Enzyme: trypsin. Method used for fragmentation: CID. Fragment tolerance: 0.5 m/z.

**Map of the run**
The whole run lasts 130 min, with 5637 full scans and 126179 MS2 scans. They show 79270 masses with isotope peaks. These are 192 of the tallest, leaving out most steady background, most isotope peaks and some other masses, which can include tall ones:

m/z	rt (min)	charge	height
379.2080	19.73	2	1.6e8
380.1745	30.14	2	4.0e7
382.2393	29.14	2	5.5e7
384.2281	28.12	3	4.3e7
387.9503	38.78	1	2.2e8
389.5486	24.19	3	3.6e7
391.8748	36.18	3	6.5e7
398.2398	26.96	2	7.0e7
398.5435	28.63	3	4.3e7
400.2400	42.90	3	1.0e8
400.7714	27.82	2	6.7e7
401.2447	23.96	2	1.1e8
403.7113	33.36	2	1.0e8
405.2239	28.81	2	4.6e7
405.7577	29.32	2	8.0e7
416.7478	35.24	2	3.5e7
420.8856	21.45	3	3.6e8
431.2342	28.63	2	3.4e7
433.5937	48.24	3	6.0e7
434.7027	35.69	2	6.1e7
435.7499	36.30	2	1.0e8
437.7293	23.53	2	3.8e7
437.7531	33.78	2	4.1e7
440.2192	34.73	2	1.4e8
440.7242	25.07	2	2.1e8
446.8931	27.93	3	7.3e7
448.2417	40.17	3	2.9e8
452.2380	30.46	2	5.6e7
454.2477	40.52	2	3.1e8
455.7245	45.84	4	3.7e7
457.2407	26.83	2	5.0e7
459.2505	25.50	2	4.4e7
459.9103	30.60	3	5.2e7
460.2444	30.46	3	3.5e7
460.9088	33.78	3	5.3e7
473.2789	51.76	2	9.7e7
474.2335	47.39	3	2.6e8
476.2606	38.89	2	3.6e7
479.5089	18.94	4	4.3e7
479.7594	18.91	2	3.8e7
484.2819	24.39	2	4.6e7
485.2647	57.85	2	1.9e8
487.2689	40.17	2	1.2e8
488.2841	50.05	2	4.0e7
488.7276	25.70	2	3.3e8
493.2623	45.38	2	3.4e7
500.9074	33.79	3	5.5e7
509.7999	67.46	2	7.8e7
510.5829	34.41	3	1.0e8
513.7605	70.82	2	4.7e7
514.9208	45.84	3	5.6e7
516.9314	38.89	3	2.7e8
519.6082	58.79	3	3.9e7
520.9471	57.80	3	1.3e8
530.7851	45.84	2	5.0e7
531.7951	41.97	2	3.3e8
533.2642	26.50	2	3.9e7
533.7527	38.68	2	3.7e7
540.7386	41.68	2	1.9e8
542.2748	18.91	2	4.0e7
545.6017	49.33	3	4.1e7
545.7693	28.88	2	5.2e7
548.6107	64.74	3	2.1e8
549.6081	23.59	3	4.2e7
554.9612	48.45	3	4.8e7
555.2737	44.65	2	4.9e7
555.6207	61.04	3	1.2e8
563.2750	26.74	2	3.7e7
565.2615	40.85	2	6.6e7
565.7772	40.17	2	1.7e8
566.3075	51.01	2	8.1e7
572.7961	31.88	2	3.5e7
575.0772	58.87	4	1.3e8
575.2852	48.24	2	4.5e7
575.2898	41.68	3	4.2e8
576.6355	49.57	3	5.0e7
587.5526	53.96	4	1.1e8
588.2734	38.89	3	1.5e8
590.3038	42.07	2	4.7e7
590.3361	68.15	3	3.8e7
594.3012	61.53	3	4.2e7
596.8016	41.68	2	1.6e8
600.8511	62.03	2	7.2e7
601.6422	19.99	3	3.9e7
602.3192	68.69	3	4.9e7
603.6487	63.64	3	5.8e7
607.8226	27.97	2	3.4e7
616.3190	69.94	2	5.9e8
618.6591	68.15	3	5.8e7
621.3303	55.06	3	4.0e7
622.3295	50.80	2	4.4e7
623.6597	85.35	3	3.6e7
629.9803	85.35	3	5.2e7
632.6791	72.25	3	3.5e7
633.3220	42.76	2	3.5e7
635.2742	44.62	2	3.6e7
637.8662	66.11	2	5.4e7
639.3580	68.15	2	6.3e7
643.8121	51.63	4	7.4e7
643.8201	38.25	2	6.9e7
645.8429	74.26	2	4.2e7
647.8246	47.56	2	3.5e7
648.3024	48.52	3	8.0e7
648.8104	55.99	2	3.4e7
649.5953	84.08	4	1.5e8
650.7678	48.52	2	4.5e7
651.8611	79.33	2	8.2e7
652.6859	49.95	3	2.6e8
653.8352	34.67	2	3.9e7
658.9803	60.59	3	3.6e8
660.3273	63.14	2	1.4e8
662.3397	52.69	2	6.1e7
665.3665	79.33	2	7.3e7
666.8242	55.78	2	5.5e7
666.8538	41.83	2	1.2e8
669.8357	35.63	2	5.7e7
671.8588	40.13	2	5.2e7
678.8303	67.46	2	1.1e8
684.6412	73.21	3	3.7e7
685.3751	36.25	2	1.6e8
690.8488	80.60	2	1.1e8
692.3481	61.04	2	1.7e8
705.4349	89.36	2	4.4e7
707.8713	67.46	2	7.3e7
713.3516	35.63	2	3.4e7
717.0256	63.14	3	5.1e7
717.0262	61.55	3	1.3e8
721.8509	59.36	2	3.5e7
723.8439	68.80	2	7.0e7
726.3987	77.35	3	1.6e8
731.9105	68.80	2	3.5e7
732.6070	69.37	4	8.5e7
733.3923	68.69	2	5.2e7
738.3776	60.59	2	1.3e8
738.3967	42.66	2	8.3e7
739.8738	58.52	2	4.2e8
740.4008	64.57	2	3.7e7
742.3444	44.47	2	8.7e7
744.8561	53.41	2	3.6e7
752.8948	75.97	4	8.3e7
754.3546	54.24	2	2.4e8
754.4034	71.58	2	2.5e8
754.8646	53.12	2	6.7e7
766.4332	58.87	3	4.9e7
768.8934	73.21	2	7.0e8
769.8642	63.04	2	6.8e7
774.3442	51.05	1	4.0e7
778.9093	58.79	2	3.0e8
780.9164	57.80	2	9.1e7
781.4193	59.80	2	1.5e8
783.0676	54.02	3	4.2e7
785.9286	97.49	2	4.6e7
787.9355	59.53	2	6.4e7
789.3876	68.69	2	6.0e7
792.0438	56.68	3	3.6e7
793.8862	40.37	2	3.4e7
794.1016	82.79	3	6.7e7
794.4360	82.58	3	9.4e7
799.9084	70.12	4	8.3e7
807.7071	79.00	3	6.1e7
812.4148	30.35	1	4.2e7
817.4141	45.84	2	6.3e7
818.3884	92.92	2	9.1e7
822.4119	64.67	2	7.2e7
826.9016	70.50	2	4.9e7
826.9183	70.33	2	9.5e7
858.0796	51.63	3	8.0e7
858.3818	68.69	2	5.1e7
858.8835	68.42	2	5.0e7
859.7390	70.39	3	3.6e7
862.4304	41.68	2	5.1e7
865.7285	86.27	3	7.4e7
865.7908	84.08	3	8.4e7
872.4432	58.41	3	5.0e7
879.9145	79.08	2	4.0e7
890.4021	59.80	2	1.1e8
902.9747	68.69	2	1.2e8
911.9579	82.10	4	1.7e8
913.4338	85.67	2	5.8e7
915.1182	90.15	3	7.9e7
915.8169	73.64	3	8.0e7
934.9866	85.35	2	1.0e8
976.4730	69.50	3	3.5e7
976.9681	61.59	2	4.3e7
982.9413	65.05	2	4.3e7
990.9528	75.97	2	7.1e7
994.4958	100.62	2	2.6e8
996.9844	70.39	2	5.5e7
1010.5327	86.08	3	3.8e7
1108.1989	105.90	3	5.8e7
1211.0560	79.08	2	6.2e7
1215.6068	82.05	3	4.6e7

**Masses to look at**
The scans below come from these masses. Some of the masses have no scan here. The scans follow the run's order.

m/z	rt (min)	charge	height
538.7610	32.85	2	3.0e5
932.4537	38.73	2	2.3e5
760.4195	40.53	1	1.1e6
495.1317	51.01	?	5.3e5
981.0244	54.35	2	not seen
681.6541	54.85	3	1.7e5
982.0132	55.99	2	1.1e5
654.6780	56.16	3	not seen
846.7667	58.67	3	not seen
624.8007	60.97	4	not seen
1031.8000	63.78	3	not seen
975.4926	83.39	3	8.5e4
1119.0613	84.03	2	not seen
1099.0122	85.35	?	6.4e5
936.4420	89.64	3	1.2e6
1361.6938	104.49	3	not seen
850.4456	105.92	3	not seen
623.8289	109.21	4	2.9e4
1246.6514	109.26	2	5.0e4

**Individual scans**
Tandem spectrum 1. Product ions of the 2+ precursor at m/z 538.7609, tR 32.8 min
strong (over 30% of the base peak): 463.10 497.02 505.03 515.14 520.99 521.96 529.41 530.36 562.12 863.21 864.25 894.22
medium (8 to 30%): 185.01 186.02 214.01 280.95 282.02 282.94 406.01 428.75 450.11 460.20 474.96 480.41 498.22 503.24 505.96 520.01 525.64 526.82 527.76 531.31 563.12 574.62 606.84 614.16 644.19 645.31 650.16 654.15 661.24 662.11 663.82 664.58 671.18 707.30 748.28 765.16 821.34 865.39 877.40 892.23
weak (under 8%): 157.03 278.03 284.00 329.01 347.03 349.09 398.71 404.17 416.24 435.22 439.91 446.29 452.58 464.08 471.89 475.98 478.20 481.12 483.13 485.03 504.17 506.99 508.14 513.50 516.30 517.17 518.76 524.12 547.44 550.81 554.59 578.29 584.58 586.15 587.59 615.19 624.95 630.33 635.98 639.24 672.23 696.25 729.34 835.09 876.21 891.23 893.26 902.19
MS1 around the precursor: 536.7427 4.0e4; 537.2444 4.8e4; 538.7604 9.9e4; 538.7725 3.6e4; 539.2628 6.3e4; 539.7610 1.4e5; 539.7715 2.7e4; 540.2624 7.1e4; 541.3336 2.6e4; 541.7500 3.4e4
Fragment matches: {"278.03": "y(2) +CR", "349.09": "y(3) +A", "406.01": "y(4) +G", "463.10": "y(5) +G", "562.12": "y(6) +V", "661.24": "y(7) +V", "748.28": "y(8) +S", "863.21": "y(9) +D", "214.01": "b(2) +NV", "329.01": "b(3) +D", "515.14": "b(5) +SV", "614.16": "b(6) +V", "671.18": "b(7) +G", "902.19": "b(10) +GAC", "157.03": "y(1)-H2O", "644.19": "y(7)-NH3", "654.15": "b(7)-NH3", "529.41": "p-H2O 2+", "464.08": "y(5) isotope", "516.30": "b(5) isotope", "563.12": "y(6) isotope", "615.19": "b(6) isotope", "672.23": "b(7) isotope", "864.25": "y(9) isotope"}
Matches:
- NVDSVVGGACR | 0.99

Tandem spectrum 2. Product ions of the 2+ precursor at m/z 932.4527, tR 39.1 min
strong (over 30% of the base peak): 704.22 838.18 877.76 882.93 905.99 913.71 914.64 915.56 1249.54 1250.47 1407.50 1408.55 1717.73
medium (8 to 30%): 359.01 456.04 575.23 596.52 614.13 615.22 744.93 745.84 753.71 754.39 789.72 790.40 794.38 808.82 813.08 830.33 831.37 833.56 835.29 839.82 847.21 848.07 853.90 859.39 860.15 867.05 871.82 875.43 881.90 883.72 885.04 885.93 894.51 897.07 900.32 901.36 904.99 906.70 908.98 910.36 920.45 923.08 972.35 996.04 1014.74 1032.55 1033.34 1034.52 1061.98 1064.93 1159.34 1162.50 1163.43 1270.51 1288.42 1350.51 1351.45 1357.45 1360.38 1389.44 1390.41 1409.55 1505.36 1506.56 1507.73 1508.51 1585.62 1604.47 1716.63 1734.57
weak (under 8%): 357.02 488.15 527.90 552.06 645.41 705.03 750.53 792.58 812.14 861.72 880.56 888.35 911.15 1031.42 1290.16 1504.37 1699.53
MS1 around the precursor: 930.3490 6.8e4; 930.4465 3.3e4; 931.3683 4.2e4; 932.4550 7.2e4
Fragment matches: {"359.01": "y(3) +VIK", "488.15": "y(4) +E", "575.23": "y(5) +S", "704.22": "y(6) +E", "833.56": "y(7) +Q(deam)", "920.45": "y(8) +S", "1034.52": "y(9) +N", "1163.43": "y(10) +E", "1250.47": "y(11) +S", "1351.45": "y(12) +T", "1408.55": "y(13) +G", "754.39": "y(14) 2+ +V", "897.07": "y(17) 2+ +VN(deam)A", "357.02": "b(4)", "456.04": "b(5) +V", "614.13": "b(7) +GT", "830.33": "b(9) +SE", "1031.42": "b(11) +NS", "1505.36": "b(15)", "1604.47": "b(16) +V", "1717.73": "b(17) +I", "812.14": "b(9)-H2O", "1699.53": "b(17)-H2O", "705.03": "y(6) isotope", "831.37": "b(9) isotope", "1409.55": "y(13) isotope"}
Matches:
- AVN(deam)AVGTSENSQ(deam)ESEVIK | 0.55
- AVN(deam)AVGTSENSQESEVIK selected as M+1 | 0.30
The extra dalton could be deamidation or an isotope peak.

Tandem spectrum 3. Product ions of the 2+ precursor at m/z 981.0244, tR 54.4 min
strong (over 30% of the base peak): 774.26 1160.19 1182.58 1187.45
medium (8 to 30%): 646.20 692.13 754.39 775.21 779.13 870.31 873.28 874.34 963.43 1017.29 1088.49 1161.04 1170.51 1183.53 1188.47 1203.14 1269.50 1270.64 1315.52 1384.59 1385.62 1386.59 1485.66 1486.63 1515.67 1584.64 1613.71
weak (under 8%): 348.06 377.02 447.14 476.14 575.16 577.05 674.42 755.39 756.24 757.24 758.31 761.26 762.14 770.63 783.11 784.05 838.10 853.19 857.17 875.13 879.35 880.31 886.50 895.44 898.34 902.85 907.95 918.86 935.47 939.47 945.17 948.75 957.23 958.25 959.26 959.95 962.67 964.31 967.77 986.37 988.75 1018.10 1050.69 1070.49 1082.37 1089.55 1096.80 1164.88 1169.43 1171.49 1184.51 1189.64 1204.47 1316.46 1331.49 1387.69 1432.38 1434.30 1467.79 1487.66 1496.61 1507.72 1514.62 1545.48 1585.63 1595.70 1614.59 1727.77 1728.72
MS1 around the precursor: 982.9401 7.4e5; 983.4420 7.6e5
Fragment matches: {"348.06": "y(3) +NSK", "447.14": "y(4) +V", "575.16": "y(5) +Q", "646.20": "y(6) +A", "774.26": "y(7) +Q", "873.28": "y(8) +V", "986.37": "y(9) +L", "1182.58": "y(11) +PV", "1269.50": "y(12) +S", "1384.59": "y(13) +D", "1485.66": "y(14) +T", "1584.64": "y(15) +V", "377.02": "b(3) +FTQ", "476.14": "b(4) +V", "692.13": "b(6) +TD", "779.13": "b(7) +S", "1088.49": "b(10) +PVL", "1187.45": "b(11) +V", "1315.52": "b(12) +Q", "1386.59": "b(13) +A", "1514.62": "b(14) +Q", "1613.71": "b(15) +V", "1727.77": "b(16) +N", "757.24": "y(7)-NH3", "761.26": "b(7)-H2O", "957.23": "b(9)-H2O", "1070.49": "b(10)-H2O", "1169.43": "b(11)-H2O", "1170.51": "b(11)-NH3", "1496.61": "b(14)-H2O", "1595.70": "b(15)-H2O", "758.31": "y(7)-NH3 isotope", "775.21": "y(7) isotope", "874.34": "y(8) isotope", "1089.55": "b(10) isotope", "1171.49": "b(11)-NH3 isotope", "1183.53": "y(11) isotope", "1188.47": "b(11) isotope", "1270.64": "y(12) isotope", "1316.46": "b(12) isotope", "1385.62": "y(13) isotope", "1387.69": "b(13) isotope", "1486.63": "y(14) isotope", "1515.67": "b(14) isotope", "1585.63": "y(15) isotope", "1614.59": "b(15) isotope", "1728.72": "b(16) isotope"}
Matches:
- FTQVTDSPVLVQAQVNSK | 0.99

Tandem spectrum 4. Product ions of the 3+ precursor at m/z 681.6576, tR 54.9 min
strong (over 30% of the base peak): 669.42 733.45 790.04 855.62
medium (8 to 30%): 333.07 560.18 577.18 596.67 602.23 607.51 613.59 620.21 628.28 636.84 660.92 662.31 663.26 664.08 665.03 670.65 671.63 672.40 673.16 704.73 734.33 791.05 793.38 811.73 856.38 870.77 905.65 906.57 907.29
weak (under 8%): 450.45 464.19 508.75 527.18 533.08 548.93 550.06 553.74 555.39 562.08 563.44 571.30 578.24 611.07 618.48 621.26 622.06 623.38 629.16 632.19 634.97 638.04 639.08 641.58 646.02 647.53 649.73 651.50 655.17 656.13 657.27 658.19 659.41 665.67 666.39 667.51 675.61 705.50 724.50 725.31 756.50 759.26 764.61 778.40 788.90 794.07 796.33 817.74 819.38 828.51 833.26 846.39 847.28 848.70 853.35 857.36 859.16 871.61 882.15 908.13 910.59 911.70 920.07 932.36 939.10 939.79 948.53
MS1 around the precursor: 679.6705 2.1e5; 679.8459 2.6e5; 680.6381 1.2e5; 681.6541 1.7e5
Fragment matches: {"577.18": "y(6)", "905.65": "y(9) +SIQ", "596.67": "y(12) 2+ +SVT", "704.73": "y(14) 2+ +SE", "613.59": "b(11) 2+", "669.42": "b(12) 2+ +I", "733.45": "b(13) 2+ +Q", "870.77": "b(16) 2+ +GGC(cam)", "560.18": "y(6)-NH3", "578.24": "y(6) isotope"}
Matches:
- FDQMLSESVTSIQGGC(cam)VGK | 0.90

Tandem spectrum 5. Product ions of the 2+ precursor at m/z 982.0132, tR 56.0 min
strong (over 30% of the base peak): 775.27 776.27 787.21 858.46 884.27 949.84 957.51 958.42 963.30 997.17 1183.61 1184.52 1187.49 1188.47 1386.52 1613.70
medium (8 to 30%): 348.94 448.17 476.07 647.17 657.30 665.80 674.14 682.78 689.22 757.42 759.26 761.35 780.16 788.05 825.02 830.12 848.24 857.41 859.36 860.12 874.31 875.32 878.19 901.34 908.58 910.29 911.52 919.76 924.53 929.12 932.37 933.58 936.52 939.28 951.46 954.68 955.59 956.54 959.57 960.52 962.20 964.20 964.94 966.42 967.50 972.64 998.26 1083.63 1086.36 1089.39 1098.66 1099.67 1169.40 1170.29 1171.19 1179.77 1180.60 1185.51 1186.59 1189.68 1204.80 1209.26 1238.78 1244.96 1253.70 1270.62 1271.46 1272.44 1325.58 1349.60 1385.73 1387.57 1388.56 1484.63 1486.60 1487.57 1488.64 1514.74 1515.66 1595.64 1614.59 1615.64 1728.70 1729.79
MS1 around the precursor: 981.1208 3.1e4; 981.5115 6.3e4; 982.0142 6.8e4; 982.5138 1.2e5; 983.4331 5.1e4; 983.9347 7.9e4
Fragment matches: {"348.94": "y(3) +N(deam)SK", "647.17": "y(6) +AQV", "775.27": "y(7) +Q", "874.31": "y(8) +V", "1086.36": "y(10) +VL", "1183.61": "y(11) +P", "1270.62": "y(12) +S", "1385.73": "y(13) +D", "1486.60": "y(14) +T", "476.07": "b(4)", "1187.49": "b(11)", "1386.52": "b(13) +QA", "1514.74": "b(14) +Q", "1613.70": "b(15) +V", "1728.70": "b(16) +N(deam)", "674.14": "b(6)-H2O", "1169.40": "b(11)-H2O", "1595.64": "b(15)-H2O", "848.24": "a(8)", "448.17": "y(4) or a(4)", "972.64": "p-H2O 2+", "776.27": "y(7) isotope", "875.32": "y(8) isotope", "1184.52": "y(11) isotope", "1188.47": "b(11) isotope", "1271.46": "y(12) isotope", "1387.57": "b(13) isotope", "1515.66": "b(14) isotope", "1614.59": "b(15) isotope", "1729.79": "b(16) isotope"}
Matches:
- FTQVTDSPVLVQAQVN(deam)SK selected as M+1 | 0.85
- FTQVTDSPVLVQAQ(deam)VNSK selected as M+1 | 0.05

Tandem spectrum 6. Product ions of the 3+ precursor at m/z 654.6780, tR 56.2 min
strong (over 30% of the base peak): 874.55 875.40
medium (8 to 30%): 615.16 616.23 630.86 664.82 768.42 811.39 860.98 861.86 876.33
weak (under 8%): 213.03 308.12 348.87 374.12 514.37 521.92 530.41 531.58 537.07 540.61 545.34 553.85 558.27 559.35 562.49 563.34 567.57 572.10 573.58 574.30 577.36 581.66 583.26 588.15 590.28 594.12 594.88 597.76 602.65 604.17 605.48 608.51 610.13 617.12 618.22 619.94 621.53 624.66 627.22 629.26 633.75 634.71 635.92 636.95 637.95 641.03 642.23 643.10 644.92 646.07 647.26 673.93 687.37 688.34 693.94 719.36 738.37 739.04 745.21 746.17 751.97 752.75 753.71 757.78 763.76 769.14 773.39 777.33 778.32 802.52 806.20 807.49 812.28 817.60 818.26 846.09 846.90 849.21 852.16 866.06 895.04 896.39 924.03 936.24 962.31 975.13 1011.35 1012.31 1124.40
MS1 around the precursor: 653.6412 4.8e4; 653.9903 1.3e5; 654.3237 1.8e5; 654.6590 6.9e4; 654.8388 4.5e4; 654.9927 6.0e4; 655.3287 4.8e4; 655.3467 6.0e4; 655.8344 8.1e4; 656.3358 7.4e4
Fragment matches: -
Matches: not identified

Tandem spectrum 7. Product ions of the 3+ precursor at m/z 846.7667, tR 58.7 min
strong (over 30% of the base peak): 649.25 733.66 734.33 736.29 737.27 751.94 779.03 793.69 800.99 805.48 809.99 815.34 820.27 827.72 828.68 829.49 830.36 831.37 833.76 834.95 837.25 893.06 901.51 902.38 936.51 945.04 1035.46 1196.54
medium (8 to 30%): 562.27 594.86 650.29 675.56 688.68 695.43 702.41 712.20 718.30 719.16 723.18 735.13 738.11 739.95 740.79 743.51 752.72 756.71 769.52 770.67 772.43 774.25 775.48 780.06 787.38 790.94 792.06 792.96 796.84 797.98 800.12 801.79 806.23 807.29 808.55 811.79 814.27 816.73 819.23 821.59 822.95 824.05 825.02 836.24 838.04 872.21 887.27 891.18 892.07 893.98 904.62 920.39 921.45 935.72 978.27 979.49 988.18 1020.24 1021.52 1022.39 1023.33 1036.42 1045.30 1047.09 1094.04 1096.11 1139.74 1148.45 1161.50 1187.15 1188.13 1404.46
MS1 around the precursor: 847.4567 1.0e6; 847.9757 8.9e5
Fragment matches: {"562.27": "y(5)", "649.25": "y(6) +S", "736.29": "y(7) +S", "920.39": "y(9) +AL", "1035.46": "y(10) +D", "1148.45": "y(11) +L", "675.56": "y(13) 2+ +SN", "815.34": "b(7)", "594.86": "b(11) 2+", "695.43": "b(13) 2+ +SN", "751.94": "b(14) 2+ +L", "901.51": "b(17) 2+ +DAL", "945.04": "b(18) 2+ +S", "1096.11": "b(21) 2+ +SNT", "1139.74": "b(22) 2+ +S", "1196.54": "b(23) 2+ +L", "650.29": "y(6) isotope", "737.27": "y(7) isotope", "1036.42": "y(10) isotope"}
Matches:
- VLFRPSDATNSSNLDALSSNTSLK selected as M+1 | 0.90

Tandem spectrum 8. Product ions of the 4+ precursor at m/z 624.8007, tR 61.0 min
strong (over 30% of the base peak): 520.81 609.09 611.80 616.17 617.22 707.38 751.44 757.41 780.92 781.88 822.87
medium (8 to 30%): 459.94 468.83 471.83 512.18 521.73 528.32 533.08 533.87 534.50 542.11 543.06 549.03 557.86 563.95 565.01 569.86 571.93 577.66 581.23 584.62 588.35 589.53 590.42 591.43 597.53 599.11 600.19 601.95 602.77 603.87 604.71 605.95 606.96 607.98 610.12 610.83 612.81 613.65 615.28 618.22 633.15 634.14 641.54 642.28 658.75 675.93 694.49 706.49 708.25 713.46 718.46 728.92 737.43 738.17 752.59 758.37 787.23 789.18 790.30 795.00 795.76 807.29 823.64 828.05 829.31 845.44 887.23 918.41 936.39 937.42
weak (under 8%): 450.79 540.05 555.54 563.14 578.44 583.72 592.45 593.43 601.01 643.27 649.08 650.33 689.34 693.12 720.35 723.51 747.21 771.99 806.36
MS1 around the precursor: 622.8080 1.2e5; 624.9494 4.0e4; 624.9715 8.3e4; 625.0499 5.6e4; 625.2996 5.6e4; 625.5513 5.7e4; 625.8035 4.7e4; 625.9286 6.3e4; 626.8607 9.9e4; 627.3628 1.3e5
Fragment matches: {"707.38": "y(11) 2+", "780.92": "y(12) 2+ +F", "845.44": "y(13) 2+ +E", "757.41": "y(19) 3+", "706.49": "b(7)", "936.39": "b(9) +TE", "616.17": "b(11) 2+ +FM(ox)", "737.43": "b(13) 2+ +QD", "937.42": "b(9) isotope"}
Matches:
- ILAHLTGTEFM(ox)QDPDEEFMKK | 0.80
- ILAHLTGTEFMQDPDEEFM(ox)KK | 0.15
The fragments leave the site open.

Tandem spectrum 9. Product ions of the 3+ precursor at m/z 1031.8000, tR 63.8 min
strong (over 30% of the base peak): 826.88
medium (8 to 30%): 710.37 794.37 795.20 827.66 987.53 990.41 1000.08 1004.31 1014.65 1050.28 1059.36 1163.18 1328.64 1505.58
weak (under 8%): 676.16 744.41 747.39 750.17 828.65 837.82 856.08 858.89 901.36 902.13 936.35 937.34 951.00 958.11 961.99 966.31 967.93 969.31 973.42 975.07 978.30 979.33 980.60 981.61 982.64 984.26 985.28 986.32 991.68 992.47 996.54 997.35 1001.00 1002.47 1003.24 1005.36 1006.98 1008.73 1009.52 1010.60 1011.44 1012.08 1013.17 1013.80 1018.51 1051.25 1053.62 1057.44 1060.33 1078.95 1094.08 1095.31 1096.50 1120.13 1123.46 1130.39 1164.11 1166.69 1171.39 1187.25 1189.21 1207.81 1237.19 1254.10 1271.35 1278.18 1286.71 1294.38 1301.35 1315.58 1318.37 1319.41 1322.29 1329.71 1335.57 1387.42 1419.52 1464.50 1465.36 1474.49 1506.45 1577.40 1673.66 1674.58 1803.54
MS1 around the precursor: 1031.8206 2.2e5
Fragment matches: {"1419.52": "y(14)", "710.37": "y(14) 2+", "794.37": "y(16) 2+ +PA", "1000.08": "y(21) 2+", "1050.28": "y(22) 2+ +T", "1163.18": "y(25) 2+ +PAG", "1328.64": "y(28) 2+ +PSF", "936.35": "b(9)", "1335.57": "b(14)", "1505.58": "b(16) +GL", "1506.45": "b(16) isotope"}
Matches:
- TTYAPSFPAGTPGSGLPAPPADTC(cam)GEDGDASK selected as M+1 | 0.90

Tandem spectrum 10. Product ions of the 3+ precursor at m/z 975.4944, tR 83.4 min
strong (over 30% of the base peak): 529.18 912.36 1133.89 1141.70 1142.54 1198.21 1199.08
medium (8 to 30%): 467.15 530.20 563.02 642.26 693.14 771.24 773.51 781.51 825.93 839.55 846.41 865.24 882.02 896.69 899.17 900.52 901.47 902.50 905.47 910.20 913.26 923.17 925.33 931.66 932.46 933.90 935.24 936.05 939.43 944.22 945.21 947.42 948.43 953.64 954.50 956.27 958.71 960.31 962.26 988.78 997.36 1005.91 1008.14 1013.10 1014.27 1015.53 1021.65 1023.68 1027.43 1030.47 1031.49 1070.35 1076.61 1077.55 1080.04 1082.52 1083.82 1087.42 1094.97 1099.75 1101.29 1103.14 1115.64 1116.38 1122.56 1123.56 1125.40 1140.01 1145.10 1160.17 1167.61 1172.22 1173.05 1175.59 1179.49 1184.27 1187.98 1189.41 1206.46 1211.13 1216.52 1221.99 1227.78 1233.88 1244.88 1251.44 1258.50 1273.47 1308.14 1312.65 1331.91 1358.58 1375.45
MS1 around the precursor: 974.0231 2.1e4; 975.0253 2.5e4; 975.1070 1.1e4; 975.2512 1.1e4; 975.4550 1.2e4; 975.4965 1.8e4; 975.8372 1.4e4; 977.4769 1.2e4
Fragment matches: {"529.18": "y(4)", "642.26": "y(5) +L", "771.24": "y(6) +E", "1030.47": "y(8) +MQ", "901.47": "y(14) 2+", "958.71": "y(15) 2+ +N", "1087.42": "y(17) 2+ +EE", "467.15": "b(5)", "1122.56": "b(11)", "947.42": "b(17) 2+", "1013.10": "b(18) 2+ +M", "1141.70": "b(20) 2+ +QE", "1198.21": "b(21) 2+ +L", "530.20": "y(4) isotope", "1123.56": "b(11) isotope"}
Matches:
- LPANALLGEENKGFYYLMQELPQER selected as M+1 | 0.80
- LPANALLGEENKGFYYLMQ(deam)ELPQER | 0.05

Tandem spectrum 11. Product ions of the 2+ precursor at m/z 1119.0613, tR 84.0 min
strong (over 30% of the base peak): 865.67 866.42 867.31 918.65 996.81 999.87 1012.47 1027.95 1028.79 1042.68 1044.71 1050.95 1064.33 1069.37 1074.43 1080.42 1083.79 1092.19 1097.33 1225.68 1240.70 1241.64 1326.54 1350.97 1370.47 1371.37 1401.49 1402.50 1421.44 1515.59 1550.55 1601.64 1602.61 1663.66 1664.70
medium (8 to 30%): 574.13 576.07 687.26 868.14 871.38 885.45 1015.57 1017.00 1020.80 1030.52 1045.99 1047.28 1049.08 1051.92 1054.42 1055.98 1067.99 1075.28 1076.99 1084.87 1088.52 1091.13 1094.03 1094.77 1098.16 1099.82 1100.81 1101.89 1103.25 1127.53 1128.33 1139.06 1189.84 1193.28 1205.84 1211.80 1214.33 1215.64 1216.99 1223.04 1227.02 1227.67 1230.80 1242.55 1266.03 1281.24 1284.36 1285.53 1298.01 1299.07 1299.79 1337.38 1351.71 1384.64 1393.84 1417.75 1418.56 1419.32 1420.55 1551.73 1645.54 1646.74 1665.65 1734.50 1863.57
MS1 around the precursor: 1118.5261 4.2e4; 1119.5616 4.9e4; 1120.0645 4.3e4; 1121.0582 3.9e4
Fragment matches: {"574.13": "y(5)", "687.26": "y(6) +I", "1012.47": "y(9) +PDI", "1127.53": "y(10) +D", "1241.64": "y(11) +N", "1401.49": "y(12) +C(cam)", "1601.64": "y(14) +SI", "865.67": "y(15) 2+ +E", "1069.37": "y(18) 2+ +FFI", "1550.55": "b(13)", "1663.66": "b(14) +I", "1420.55": "b(12)-NH3", "1242.55": "y(11) isotope", "1402.50": "y(12) isotope", "1551.73": "b(13) isotope", "1602.61": "y(14) isotope", "1664.70": "b(14) isotope"}
Matches:
- VFFIESIC(cam)NDPDIIAENIK | 0.99

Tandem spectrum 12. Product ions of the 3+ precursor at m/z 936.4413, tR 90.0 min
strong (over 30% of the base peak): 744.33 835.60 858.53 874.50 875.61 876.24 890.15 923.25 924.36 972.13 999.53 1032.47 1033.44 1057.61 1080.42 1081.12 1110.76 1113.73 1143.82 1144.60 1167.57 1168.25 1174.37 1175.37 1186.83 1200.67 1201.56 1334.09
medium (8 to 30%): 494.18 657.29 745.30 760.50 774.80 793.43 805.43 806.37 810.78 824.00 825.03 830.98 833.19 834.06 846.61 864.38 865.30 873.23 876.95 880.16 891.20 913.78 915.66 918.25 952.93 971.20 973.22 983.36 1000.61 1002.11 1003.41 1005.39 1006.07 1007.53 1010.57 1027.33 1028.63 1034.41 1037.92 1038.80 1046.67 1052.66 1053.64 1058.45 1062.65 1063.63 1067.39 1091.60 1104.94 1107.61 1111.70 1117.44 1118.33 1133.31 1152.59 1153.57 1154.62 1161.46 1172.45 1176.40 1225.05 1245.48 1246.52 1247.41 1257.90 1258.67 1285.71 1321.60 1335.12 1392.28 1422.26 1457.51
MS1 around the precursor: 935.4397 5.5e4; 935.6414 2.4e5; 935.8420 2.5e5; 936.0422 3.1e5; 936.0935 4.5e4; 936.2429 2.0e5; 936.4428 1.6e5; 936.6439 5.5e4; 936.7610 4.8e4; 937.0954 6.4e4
Fragment matches: -
Matches: unassigned

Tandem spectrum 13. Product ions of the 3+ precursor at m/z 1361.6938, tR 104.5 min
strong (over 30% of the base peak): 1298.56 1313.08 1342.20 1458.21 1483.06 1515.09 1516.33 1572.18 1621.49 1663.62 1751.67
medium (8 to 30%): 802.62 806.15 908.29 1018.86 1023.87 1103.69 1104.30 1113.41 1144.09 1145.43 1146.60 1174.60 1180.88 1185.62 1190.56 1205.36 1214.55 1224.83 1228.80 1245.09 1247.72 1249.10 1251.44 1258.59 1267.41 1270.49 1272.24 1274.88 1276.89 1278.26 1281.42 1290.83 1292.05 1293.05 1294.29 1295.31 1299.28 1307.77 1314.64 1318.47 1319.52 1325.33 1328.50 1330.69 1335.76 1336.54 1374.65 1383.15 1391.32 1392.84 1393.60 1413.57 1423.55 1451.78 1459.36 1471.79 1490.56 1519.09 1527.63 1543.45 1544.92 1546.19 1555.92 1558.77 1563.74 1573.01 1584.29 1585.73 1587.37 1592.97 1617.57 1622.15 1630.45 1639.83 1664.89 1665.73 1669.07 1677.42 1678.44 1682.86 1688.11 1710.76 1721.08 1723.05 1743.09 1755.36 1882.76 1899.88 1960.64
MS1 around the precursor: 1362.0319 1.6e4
Fragment matches: {"1258.59": "y(11)", "1103.69": "y(20) 2+", "1228.80": "y(22) 2+ +SY", "1272.24": "y(23) 2+ +S", "1392.84": "y(25) 2+ +LQ", "1458.21": "y(26) 2+ +M", "1515.09": "y(27) 2+ +N", "1572.18": "y(28) 2+ +I", "1621.49": "y(29) 2+ +V"}
Matches:
- LDVLSNSLVINMLQSSYSTCVLVSEENKEAVITAQER | 0.90

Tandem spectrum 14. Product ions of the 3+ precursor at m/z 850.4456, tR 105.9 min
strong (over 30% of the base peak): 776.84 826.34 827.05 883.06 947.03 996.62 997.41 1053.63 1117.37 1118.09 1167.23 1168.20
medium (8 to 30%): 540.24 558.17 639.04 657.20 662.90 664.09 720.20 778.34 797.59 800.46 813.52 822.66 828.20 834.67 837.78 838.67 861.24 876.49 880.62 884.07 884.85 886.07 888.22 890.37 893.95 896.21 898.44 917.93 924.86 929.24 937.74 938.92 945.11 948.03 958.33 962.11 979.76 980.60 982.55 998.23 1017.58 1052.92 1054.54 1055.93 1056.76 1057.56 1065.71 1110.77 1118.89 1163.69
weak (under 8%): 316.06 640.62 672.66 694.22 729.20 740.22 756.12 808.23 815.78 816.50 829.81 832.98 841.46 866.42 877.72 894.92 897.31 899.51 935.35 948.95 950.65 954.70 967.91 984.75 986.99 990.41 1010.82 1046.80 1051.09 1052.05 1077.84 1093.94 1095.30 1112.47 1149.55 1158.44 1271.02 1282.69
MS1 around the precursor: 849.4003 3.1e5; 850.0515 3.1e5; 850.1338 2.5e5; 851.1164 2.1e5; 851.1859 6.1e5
Fragment matches: {"778.34": "y(6)", "662.90": "y(11) 2+", "720.20": "y(12) 2+ +D", "776.84": "y(13) 2+ +I", "826.34": "y(14) 2+ +V", "883.06": "y(15) 2+ +I", "947.03": "y(16) 2+ +Q", "996.62": "y(17) 2+ +V", "1052.92": "y(18) 2+ +L", "1118.09": "y(19) 2+ +E", "1167.23": "y(20) 2+ +V", "316.06": "b(3) +SEV", "558.17": "b(5) +EL", "657.20": "b(6) +V", "898.44": "b(8) +QI", "1282.69": "b(12)", "829.81": "b(15) 2+ +VNY", "540.24": "b(5)-H2O", "899.51": "b(8) isotope"}
Matches:
- SEVELVQIVIDGVNYLVDC(cam)EKK | 0.99

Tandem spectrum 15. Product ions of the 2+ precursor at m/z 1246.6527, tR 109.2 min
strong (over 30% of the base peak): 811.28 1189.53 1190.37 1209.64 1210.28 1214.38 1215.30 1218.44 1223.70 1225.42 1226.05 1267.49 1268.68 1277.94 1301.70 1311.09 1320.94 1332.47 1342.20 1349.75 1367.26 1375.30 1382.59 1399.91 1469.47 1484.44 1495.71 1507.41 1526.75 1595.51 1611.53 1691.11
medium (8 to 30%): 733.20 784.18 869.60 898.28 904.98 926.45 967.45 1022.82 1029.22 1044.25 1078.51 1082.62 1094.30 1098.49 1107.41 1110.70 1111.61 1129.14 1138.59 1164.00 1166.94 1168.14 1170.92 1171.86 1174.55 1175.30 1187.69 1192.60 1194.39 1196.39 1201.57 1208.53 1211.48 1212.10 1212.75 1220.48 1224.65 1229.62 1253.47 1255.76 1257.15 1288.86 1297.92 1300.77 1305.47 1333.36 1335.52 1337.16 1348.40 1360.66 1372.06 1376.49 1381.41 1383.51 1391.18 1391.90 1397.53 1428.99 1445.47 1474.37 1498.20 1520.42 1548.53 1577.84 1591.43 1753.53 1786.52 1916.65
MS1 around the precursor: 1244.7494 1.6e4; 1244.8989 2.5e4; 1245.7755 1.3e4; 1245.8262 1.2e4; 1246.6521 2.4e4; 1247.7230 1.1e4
Fragment matches: {"1210.28": "y(10)", "1267.49": "y(11) +G", "1382.59": "y(12) +D", "1138.59": "y(20) 2+", "898.28": "b(8)", "1110.70": "b(10) +VI", "1225.42": "b(11) +D", "1208.53": "b(11)-NH3", "1082.62": "a(10)", "1495.71": "y(13) or b(14)", "1268.68": "y(11) isotope", "1383.51": "y(12) isotope"}
Matches:
- SEVELVQIVIDGVNYLVDCEKK | 0.35

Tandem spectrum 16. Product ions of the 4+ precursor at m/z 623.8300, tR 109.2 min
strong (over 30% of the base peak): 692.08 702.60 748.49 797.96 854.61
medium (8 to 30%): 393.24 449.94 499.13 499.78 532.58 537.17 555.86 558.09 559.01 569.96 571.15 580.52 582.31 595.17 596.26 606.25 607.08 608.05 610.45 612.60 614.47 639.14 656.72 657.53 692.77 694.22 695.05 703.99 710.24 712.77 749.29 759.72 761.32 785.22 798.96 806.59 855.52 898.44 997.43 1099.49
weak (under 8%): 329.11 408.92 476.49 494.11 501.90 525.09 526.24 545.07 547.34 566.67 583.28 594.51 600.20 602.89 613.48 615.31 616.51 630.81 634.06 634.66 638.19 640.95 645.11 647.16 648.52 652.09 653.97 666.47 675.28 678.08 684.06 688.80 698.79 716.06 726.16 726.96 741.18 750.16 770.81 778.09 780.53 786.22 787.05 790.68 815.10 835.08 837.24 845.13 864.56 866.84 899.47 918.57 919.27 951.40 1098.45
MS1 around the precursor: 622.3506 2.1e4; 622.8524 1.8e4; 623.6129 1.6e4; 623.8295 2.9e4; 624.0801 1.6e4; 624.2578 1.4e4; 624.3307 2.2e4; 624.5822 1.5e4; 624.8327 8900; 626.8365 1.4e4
Relative to scan 14, the neutral mass is about 57.02 Da lighter. Recurring here: that scan's b(5), b(6) and b(8). Moved by the same mass, divided by the ion's charge: that scan's y(12) 2+ to 692.08, y(14) 2+ to 797.96, y(15) 2+ to 854.61, y(16) 2+ to 918.57.
Fragment matches: {"692.08": "y(12) 2+", "797.96": "y(14) 2+ +VI", "532.58": "y(14) 3+", "854.61": "y(15) 2+ +I", "918.57": "y(16) 2+ +Q", "759.72": "y(20) 3+", "558.09": "b(5)", "657.53": "b(6) +V", "785.22": "b(7) +Q", "898.44": "b(8) +I", "748.49": "y(13) 2+ or b(14) 2+", "997.43": "y(8) or b(9)", "786.22": "b(7) isotope", "899.47": "b(8) isotope"}
Matches:
- SEVELVQIVIDGVNYLVDCEKK | 0.99

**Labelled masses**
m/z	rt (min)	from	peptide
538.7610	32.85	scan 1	NVDSVVGGACR
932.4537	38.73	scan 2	AVN(deam)AVGTSENSQ(deam)ESEVIK (uncertain)
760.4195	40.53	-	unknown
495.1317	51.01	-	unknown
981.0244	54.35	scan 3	FTQVTDSPVLVQAQVNSK
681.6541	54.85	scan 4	FDQMLSESVTSIQGGC(cam)VGK
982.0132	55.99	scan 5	FTQVTDSPVLVQAQVN(deam)SK selected as M+1
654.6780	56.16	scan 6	unknown
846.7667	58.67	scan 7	VLFRPSDATNSSNLDALSSNTSLK selected as M+1
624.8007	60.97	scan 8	ILAHLTGTEFM(ox)QDPDEEFMKK (site uncertain)
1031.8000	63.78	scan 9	TTYAPSFPAGTPGSGLPAPPADTC(cam)GEDGDASK selected as M+1
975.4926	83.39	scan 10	LPANALLGEENKGFYYLMQELPQER selected as M+1 (modification uncertain)
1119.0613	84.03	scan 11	VFFIESIC(cam)NDPDIIAENIK
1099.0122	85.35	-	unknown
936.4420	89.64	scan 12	unknown
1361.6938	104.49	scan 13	LDVLSNSLVINMLQSSYSTCVLVSEENKEAVITAQER
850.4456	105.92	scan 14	SEVELVQIVIDGVNYLVDC(cam)EKK
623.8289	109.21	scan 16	SEVELVQIVIDGVNYLVDCEKK
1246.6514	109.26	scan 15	SEVELVQIVIDGVNYLVDCEKK (only a guess)